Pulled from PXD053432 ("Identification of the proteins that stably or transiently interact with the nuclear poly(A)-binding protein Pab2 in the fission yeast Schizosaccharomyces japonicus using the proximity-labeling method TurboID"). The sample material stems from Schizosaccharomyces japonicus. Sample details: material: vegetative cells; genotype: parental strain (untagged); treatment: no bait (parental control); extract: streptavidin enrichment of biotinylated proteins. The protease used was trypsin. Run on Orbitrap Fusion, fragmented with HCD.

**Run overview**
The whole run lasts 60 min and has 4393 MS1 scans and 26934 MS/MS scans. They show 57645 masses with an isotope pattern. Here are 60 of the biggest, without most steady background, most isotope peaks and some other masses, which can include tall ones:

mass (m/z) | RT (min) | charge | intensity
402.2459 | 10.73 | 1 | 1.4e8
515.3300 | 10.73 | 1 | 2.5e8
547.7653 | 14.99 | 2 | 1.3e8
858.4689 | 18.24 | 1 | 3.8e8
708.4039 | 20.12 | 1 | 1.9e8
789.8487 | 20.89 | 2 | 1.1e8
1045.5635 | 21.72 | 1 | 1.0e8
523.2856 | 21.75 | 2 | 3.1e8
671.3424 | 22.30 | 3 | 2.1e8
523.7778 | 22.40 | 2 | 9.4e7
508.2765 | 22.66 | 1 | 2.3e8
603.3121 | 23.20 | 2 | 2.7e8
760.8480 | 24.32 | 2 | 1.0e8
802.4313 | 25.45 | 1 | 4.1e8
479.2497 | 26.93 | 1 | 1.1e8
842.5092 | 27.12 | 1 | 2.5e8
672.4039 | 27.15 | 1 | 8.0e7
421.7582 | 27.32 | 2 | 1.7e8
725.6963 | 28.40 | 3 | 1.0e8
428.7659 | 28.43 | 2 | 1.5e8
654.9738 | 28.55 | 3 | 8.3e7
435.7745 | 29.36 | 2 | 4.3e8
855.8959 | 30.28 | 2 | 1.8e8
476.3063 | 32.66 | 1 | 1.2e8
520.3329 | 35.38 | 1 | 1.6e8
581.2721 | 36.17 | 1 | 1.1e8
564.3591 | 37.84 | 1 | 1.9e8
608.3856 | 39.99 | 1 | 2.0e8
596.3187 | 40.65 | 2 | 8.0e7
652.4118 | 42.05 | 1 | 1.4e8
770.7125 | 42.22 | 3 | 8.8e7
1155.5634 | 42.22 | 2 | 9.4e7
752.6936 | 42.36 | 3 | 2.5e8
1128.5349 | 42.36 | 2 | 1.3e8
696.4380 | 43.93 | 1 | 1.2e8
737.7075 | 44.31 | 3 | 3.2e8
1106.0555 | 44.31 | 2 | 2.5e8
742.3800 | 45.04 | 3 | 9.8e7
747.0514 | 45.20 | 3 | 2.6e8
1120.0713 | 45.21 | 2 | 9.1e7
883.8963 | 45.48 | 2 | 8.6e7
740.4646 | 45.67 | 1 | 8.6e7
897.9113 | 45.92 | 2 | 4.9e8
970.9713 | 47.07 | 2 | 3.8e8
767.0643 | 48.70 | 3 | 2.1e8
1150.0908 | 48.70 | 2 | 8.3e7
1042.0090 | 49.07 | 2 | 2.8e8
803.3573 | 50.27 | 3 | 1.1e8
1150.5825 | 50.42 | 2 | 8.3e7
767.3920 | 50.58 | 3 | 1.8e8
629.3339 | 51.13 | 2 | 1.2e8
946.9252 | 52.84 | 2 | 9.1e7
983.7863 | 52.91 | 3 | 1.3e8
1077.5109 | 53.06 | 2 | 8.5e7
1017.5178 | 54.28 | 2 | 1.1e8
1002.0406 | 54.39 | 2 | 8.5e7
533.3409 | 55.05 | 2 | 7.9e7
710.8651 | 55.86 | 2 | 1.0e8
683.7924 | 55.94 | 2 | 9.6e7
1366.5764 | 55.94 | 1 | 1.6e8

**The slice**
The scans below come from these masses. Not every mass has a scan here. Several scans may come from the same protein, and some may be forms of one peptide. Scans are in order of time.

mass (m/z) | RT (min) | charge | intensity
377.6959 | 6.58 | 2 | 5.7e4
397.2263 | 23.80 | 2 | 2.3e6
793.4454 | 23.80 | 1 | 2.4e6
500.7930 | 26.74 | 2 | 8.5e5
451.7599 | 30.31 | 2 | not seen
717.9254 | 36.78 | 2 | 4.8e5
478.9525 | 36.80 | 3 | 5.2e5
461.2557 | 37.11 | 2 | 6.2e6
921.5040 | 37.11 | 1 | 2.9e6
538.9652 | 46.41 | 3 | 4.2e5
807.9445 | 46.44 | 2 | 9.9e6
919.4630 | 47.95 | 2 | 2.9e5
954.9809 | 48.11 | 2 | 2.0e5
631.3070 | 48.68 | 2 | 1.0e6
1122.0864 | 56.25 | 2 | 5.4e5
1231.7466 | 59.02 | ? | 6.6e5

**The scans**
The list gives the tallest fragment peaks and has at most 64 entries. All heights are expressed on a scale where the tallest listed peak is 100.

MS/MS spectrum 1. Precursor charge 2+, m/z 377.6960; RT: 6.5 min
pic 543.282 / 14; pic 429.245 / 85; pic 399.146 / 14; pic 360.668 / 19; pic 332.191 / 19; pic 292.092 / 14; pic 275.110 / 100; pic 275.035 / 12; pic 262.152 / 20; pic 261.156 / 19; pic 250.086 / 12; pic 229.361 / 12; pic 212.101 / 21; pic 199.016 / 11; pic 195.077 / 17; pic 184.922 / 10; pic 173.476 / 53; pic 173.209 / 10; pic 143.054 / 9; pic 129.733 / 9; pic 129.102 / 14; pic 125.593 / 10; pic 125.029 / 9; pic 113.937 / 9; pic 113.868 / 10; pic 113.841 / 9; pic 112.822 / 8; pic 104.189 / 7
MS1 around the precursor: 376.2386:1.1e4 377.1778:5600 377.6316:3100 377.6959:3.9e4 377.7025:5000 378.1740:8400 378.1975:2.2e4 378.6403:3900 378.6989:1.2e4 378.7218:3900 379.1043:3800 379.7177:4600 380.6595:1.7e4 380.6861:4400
Top candidate: NPNPANK
Certainty: likely
Annotated peaks: y1-18 = 129.102, b2-17 = 195.077, b2 = 212.101, y2 = 261.156, y3 = 332.191, y4 = 429.245, y5 = 543.282

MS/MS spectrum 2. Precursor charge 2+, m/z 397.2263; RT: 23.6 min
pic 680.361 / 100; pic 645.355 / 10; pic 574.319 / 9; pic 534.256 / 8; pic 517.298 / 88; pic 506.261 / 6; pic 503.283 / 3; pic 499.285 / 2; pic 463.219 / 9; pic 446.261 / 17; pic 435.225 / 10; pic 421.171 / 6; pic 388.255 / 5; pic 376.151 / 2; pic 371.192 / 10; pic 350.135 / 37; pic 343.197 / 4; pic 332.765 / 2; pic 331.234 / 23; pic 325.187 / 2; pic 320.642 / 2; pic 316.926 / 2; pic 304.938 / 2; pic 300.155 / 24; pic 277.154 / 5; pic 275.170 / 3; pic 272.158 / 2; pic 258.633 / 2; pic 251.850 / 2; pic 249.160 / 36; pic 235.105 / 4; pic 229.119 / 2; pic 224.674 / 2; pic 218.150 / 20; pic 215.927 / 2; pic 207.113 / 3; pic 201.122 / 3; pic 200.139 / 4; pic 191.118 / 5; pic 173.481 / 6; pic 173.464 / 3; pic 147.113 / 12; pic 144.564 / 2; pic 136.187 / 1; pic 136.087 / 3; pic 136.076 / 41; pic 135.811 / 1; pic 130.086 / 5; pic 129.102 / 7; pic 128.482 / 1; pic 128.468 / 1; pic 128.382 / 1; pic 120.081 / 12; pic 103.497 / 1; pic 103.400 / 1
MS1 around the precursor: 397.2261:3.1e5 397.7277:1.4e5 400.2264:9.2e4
Top candidate: IYADLAK
Certainty: near certain
Annotated peaks: y1-18 = 129.102, y1-17 = 130.086, Y immonium = 136.076, y1 = 147.113, y2-18 = 200.139, y2-17 = 201.122, YA-28 internal = 207.113, y2 = 218.150, DL internal = 229.119, YA internal = 235.105, a2 = 249.160, b2 = 277.154, ADL internal = 300.155, y3 = 331.234, YAD internal = 350.135, ADLA internal = 371.192, a4 = 435.225, y4 = 446.261, b4 = 463.219, y5-18 = 499.285, y5 = 517.298, y6 = 680.361

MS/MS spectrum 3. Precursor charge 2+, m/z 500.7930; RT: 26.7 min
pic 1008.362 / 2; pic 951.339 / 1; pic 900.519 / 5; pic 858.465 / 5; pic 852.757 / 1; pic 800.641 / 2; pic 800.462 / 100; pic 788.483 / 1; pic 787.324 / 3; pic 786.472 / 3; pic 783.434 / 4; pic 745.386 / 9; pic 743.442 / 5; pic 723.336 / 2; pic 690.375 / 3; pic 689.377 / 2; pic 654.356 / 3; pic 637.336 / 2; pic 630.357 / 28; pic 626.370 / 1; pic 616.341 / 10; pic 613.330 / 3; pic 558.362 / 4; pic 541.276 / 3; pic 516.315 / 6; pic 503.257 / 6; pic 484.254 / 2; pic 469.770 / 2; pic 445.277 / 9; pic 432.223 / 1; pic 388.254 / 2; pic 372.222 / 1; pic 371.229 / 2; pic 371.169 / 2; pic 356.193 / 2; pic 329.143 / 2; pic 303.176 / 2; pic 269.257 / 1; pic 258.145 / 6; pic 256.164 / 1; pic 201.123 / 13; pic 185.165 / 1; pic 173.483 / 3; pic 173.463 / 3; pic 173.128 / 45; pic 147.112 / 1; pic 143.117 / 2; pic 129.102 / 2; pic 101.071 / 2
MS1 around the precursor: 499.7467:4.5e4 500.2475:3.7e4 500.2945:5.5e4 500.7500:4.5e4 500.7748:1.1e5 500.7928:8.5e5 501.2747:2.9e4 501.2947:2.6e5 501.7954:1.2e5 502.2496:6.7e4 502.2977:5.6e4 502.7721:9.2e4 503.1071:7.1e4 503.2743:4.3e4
Top candidate: TVGINAGQLK
Certainty: near certain
Annotated peaks: Q immonium = 101.071, y1-18 = 129.102, y1 = 147.112, a2 = 173.128, b2 = 201.123, b3 = 258.145, GINA internal = 356.193, NAGQ internal = 371.169, b4 = 371.229, y7^2 = 372.222, y3 = 388.254, y4 = 445.277, y5 = 516.315, b7 = 613.330, y6 = 630.357, y7 = 743.442, y8-17 = 783.434, y8 = 800.462

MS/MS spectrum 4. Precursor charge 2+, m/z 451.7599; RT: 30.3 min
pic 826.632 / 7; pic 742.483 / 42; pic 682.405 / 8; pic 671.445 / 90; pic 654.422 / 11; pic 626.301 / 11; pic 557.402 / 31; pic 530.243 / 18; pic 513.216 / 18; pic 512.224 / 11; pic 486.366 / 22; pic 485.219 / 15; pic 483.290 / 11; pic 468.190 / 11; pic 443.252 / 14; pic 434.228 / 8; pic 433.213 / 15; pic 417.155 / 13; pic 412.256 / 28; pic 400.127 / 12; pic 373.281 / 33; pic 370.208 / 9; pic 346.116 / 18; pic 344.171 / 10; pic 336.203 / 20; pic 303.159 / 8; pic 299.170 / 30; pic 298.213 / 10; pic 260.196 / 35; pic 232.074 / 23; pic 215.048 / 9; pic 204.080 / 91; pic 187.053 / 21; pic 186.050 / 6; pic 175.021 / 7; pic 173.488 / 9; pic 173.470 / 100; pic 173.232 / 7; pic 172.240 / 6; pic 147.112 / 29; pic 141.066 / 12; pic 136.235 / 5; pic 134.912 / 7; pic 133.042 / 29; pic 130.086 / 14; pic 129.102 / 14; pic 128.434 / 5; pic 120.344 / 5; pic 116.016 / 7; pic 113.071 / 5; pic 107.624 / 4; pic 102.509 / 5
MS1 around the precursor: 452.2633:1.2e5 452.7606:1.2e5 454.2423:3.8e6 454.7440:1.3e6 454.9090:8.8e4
Top candidate: C(cam)ANALLLK
Certainty: near certain
Annotated peaks: y1-18 = 129.102, y1-17 = 130.086, a1 = 133.042, y1 = 147.112, a2 = 204.080, b2 = 232.074, y2 = 260.196, ALL internal = 298.213, NAL internal = 299.170, b3 = 346.116, ANAL internal = 370.208, y3 = 373.281, b4-17 = 400.127, NALL internal = 412.256, b4 = 417.155, parent-17^2 = 443.252, y4 = 486.366, b5-18 = 512.224, b5-17 = 513.216, b5 = 530.243, y5 = 557.402, b6-17 = 626.301, y6-17 = 654.422, y6 = 671.445, y7 = 742.483

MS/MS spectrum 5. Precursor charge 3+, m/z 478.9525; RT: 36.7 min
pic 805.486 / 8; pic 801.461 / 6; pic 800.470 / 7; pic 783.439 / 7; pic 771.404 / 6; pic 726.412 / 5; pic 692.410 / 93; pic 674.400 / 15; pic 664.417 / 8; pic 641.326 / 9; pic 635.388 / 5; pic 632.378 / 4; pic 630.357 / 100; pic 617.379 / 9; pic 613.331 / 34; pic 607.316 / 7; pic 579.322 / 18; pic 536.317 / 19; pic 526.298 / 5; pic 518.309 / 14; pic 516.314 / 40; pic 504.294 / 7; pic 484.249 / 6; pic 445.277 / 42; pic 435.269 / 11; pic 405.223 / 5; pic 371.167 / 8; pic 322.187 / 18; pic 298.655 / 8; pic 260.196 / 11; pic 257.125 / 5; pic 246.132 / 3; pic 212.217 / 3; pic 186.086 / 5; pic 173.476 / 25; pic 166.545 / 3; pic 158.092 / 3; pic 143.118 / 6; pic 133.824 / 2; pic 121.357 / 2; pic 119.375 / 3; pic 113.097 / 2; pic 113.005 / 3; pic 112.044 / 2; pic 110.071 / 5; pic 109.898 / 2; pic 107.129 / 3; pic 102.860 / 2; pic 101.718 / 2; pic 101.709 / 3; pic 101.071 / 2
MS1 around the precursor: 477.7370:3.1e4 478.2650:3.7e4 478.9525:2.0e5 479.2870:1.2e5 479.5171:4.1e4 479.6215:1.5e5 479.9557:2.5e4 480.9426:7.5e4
Against scan 3, this peptide measures about 434.26 Da heavier. The peaks in common include scan 3's y4, y5, y6 and y8. Moved by the same mass: that scan's b2 to 635.388 (b6 here), b3 to 692.410 (b7 here), b4 to 805.486 (b8 here).
Top candidate: IAHLTVGINAGQLK
Certainty: near certain
Annotated peaks: Q immonium = 101.071, H immonium = 110.071, NA-28 internal = 158.092, NA internal = 186.086, AGQ internal = 257.125, y2 = 260.196, b3 = 322.187, NAGQ internal = 371.167, b4 = 435.269, y4 = 445.277, y5 = 516.314, b5-18 = 518.309, b5 = 536.317, b12-18^2 = 579.322, y6-17 = 613.331, b6-18 = 617.379, y6 = 630.357, b6 = 635.388, a7 = 664.417, b7-18 = 674.400, b7 = 692.410, y7-17 = 726.412, y8-17 = 783.439, y8 = 800.470, b8 = 805.486

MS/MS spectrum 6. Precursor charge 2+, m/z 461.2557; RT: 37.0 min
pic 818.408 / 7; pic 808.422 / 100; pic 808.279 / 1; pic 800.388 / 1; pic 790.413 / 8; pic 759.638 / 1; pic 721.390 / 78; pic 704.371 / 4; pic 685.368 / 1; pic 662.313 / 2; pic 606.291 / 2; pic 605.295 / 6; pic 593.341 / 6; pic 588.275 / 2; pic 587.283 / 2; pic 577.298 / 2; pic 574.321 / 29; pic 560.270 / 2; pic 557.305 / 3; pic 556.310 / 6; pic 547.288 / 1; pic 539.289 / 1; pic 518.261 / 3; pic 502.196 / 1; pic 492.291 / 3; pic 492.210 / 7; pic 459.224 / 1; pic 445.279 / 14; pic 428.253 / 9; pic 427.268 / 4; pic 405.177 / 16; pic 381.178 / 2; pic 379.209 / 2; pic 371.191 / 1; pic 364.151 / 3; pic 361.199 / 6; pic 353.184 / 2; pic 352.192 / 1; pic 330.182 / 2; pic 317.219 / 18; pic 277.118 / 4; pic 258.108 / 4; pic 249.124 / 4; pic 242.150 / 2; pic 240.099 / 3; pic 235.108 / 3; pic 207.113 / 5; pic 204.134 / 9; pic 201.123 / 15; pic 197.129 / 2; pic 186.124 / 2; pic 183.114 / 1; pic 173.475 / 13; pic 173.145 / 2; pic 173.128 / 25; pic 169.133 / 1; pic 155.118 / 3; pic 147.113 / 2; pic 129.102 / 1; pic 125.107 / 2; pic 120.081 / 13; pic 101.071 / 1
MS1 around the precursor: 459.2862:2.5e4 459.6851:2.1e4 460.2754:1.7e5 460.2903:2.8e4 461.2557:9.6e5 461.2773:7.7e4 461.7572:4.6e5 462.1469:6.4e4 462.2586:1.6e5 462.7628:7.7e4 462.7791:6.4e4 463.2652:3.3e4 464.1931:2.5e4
Top candidate: LSFEQLGK
Certainty: near certain
Annotated peaks: Q immonium = 101.071, F immonium = 120.081, y1-18 = 129.102, y1 = 147.113, a2 = 173.128, b2-18 = 183.114, y2-18 = 186.124, b2 = 201.123, y2 = 204.134, SF-28 internal = 207.113, SF internal = 235.108, EQ-18 internal = 240.099, QL internal = 242.150, FE-28 internal = 249.124, EQ internal = 258.108, FE internal = 277.118, y3 = 317.219, b3-18 = 330.182, y6-18^2 = 352.192, EQL-18 internal = 353.184, y6^2 = 361.199, SFE internal = 364.151, EQL internal = 371.191, FEQ internal = 405.177, y4-18 = 427.268, y4-17 = 428.253, y4 = 445.279, b4-18 = 459.224, SFEQ internal = 492.210, FEQL internal = 518.261, y5-18 = 556.310, y5 = 574.321, a5 = 577.298, b5-18 = 587.283, b5 = 605.295, y6 = 721.390, y7-18 = 790.413, y7 = 808.422

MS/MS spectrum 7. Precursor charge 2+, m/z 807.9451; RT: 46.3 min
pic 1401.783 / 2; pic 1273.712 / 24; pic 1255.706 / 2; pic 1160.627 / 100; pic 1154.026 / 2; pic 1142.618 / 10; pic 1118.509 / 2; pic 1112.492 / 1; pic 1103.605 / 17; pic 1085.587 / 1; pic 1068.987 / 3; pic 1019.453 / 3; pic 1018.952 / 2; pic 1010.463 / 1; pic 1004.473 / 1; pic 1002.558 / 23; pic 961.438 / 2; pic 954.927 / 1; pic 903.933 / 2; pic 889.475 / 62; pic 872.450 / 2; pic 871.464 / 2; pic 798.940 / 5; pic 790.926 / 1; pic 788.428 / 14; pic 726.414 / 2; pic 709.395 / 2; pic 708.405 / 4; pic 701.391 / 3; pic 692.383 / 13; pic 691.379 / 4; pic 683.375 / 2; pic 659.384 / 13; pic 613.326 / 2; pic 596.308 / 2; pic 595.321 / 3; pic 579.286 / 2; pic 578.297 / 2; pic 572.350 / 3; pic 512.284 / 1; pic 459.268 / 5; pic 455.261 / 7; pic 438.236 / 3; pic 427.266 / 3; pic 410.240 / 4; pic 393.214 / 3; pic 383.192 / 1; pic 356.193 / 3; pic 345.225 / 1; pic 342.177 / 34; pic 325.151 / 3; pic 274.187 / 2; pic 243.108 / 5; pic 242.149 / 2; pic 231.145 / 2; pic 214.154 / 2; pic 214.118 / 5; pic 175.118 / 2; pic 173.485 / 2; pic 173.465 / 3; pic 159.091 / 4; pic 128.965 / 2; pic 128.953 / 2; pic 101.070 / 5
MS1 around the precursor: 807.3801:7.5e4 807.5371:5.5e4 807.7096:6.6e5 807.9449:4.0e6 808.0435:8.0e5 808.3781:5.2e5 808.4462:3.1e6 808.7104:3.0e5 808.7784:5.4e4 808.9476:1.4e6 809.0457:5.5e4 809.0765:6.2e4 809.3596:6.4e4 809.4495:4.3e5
Top candidate: VNQIGTITESLNAVR
Certainty: near certain
Annotated peaks: Q immonium = 101.070, y1 = 175.118, b2 = 214.118, QI-28 internal = 214.154, QI internal = 242.149, NQ internal = 243.108, y2 = 274.187, b3-17 = 325.151, b3 = 342.177, y3 = 345.225, NQI internal = 356.193, a4 = 427.266, b4-17 = 438.236, b4 = 455.261, y4 = 459.268, b5 = 512.284, y5 = 572.350, b6-18 = 595.321, b6-17 = 596.308, b6 = 613.326, y6 = 659.384, y13-18^2 = 692.383, y13^2 = 701.391, b7-18 = 708.405, b7-17 = 709.395, b7 = 726.414, y7 = 788.428, parent-18^2 = 798.940, y8-18 = 871.464, y8-17 = 872.450, y8 = 889.475, y9 = 1002.558, y10-18 = 1085.587, y10 = 1103.605, y11-18 = 1142.618, y11 = 1160.627, y12-18 = 1255.706, y12 = 1273.712

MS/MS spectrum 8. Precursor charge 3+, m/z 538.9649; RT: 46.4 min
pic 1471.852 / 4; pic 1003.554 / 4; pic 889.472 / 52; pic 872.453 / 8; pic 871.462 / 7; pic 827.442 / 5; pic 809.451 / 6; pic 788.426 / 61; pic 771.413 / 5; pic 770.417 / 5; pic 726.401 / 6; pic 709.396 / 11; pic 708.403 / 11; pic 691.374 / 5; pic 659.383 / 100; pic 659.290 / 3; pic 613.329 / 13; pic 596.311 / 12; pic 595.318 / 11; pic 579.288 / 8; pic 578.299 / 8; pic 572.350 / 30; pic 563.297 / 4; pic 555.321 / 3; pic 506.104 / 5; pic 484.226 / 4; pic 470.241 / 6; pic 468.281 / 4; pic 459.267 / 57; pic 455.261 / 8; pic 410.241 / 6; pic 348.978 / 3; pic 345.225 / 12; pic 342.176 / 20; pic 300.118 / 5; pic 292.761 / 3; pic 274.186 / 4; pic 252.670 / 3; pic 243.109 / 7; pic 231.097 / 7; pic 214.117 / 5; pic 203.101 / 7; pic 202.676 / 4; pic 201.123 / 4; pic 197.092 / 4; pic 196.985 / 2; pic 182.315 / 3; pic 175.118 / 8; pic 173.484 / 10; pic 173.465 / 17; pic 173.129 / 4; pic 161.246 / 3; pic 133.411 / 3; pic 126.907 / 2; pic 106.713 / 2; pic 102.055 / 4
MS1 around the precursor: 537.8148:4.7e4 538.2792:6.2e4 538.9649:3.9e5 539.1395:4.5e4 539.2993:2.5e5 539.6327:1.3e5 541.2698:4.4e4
Same neutral mass as scan 7, at another charge and at about the same time. Shared peaks include scan 7's y1, y2, y3, y4, y5, y6, y7 and y8.
Top candidate: VNQIGTITESLNAVR
Certainty: near certain
Annotated peaks: E immonium = 102.055, SL-28 internal = 173.129, y1 = 175.118, b2-17 = 197.092, SL internal = 201.123, TE-28 internal = 203.101, b2 = 214.117, TE internal = 231.097, NQ internal = 243.109, y2 = 274.186, b3 = 342.176, y3 = 345.225, b4 = 455.261, y4 = 459.267, y5-17 = 555.321, y5 = 572.350, b6-18 = 595.318, b6 = 613.329, y6 = 659.383, b7-18 = 708.403, y7-18 = 770.417, y7 = 788.426, b8-18 = 809.451, y8-18 = 871.462, y8-17 = 872.453, y8 = 889.472

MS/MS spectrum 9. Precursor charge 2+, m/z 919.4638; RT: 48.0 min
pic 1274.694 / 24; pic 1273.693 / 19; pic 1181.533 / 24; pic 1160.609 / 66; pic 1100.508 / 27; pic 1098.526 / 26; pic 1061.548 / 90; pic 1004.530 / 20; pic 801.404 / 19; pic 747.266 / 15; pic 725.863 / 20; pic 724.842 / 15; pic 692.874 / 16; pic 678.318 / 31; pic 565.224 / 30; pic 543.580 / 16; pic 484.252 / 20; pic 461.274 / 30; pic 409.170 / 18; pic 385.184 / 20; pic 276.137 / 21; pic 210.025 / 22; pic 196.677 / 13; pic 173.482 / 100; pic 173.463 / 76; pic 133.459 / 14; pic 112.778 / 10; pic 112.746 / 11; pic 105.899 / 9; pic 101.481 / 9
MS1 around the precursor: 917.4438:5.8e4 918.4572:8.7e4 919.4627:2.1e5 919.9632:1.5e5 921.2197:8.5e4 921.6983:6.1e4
Top candidate: SSDFQIVGDDLTVTNVK
Certainty: very likely
Annotated peaks: y4 = 461.274, b5 = 565.224, b6 = 678.318, y13-17^2 = 692.874, y9 = 1004.530, y10 = 1061.548, y11 = 1160.609, y12 = 1273.693, y12 13C = 1274.694

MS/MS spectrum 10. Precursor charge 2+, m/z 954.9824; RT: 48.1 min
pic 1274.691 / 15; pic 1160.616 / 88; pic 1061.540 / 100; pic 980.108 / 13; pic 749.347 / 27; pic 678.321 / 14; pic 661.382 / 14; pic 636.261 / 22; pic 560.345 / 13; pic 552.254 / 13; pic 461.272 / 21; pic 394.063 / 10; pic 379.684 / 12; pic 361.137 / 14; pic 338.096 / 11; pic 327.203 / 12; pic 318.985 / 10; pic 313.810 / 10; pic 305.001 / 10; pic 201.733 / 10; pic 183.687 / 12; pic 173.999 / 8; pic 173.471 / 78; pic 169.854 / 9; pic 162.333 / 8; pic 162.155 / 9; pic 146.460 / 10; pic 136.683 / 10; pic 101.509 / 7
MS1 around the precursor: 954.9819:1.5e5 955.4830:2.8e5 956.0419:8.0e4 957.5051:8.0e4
Against scan 9, the neutral mass is about 71.04 Da heavier. Shared peaks include scan 9's y4, y10 and y11. Moved by the same mass: scan 9's b5 to 636.261 (b6 here), b6 to 749.347 (b7 here).
Top candidate: ASSDFQIVGDDLTVTNVK
Certainty: very likely
Annotated peaks: b4 = 361.137, y4 = 461.272, y5 = 560.345, b6 = 636.261, y6 = 661.382, b7 = 749.347, y10 = 1061.540, y11 = 1160.616

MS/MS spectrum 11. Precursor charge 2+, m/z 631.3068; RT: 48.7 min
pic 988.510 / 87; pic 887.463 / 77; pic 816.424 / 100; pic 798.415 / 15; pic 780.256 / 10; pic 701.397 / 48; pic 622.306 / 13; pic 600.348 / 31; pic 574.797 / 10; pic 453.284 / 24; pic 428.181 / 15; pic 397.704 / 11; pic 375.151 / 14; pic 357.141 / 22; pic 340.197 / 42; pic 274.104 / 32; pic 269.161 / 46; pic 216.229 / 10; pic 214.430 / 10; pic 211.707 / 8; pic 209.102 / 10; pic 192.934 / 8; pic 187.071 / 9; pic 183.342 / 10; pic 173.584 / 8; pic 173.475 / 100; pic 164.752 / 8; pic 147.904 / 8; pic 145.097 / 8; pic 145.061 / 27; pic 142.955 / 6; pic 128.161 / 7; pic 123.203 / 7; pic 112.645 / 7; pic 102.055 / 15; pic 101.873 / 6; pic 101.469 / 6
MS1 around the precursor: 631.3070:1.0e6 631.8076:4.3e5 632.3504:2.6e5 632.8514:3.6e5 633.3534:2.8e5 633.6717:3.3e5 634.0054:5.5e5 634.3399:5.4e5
Top candidate: SGETADTFIAHL
Certainty: near certain
Annotated peaks: E immonium = 102.055, b2 = 145.061, GE internal = 187.071, AH internal = 209.102, y2 = 269.161, b3 = 274.104, y3 = 340.197, b4-18 = 357.141, b4 = 375.151, b5-18 = 428.181, y4 = 453.284, y5 = 600.348, parent-18^2 = 622.306, y6 = 701.397, y7-18 = 798.415, y7 = 816.424, y8 = 887.463, y9 = 988.510

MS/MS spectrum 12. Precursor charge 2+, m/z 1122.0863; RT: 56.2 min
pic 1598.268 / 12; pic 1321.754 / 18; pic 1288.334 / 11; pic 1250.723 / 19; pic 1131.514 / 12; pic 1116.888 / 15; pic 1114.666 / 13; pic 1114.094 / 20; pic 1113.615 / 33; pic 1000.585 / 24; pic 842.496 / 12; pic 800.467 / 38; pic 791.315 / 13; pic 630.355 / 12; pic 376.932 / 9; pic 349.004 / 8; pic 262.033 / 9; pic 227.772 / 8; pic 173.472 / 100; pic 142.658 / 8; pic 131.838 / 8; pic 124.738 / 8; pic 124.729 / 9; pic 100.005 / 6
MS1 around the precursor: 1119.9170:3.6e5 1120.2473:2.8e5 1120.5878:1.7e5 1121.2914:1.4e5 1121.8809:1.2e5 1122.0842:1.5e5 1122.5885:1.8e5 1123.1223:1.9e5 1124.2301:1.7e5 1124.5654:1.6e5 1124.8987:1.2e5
Top candidate: SGETADTFIAHLTVGINAGQLK
Certainty: toss-up
Annotated peaks: y6 = 630.355, b8-18 = 791.315, y8 = 800.467, y10 = 1000.585, y12 = 1250.723, y13 = 1321.754

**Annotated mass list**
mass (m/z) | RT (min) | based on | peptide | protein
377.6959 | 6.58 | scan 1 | NPNPANK (uncertain) | phosphopyruvate hydratase (B6K2A1), if the peptide is right
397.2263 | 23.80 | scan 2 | IYADLAK | phosphopyruvate hydratase (B6K2A1)
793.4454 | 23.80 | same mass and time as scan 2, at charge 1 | IYADLAK | phosphopyruvate hydratase (B6K2A1)
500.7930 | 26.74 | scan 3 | TVGINAGQLK | phosphopyruvate hydratase (B6K2A1)
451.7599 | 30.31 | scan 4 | C(cam)ANALLLK | phosphopyruvate hydratase (B6K2A1)
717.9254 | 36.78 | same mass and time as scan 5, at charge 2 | IAHLTVGINAGQLK | phosphopyruvate hydratase (B6K2A1)
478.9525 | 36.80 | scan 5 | IAHLTVGINAGQLK | phosphopyruvate hydratase (B6K2A1)
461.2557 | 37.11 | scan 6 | LSFEQLGK | phosphopyruvate hydratase (B6K2A1)
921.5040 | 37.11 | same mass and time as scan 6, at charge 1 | LSFEQLGK | phosphopyruvate hydratase (B6K2A1)
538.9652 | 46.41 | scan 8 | VNQIGTITESLNAVR | phosphopyruvate hydratase (B6K2A1)
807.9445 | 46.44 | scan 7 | VNQIGTITESLNAVR | phosphopyruvate hydratase (B6K2A1)
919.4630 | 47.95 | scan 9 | SSDFQIVGDDLTVTNVK | phosphopyruvate hydratase (B6K2A1)
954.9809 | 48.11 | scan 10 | ASSDFQIVGDDLTVTNVK | phosphopyruvate hydratase (B6K2A1)
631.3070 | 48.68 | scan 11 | SGETADTFIAHL | phosphopyruvate hydratase (B6K2A1)
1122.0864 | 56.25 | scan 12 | SGETADTFIAHLTVGINAGQLK (uncertain) | phosphopyruvate hydratase (B6K2A1), if the peptide is right
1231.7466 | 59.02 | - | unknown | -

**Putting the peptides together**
- Scans 2, 3, 4, 5, 6, 7, 8, 9, 10 and 11: 9 peptides of phosphopyruvate hydratase (SJAG_02369, B6K2A1). These scans cover residues 273-287, 311-328, 338-360, 375-386 and 551-564 of its 609 residues. Scans 1 and 12 may belong here too.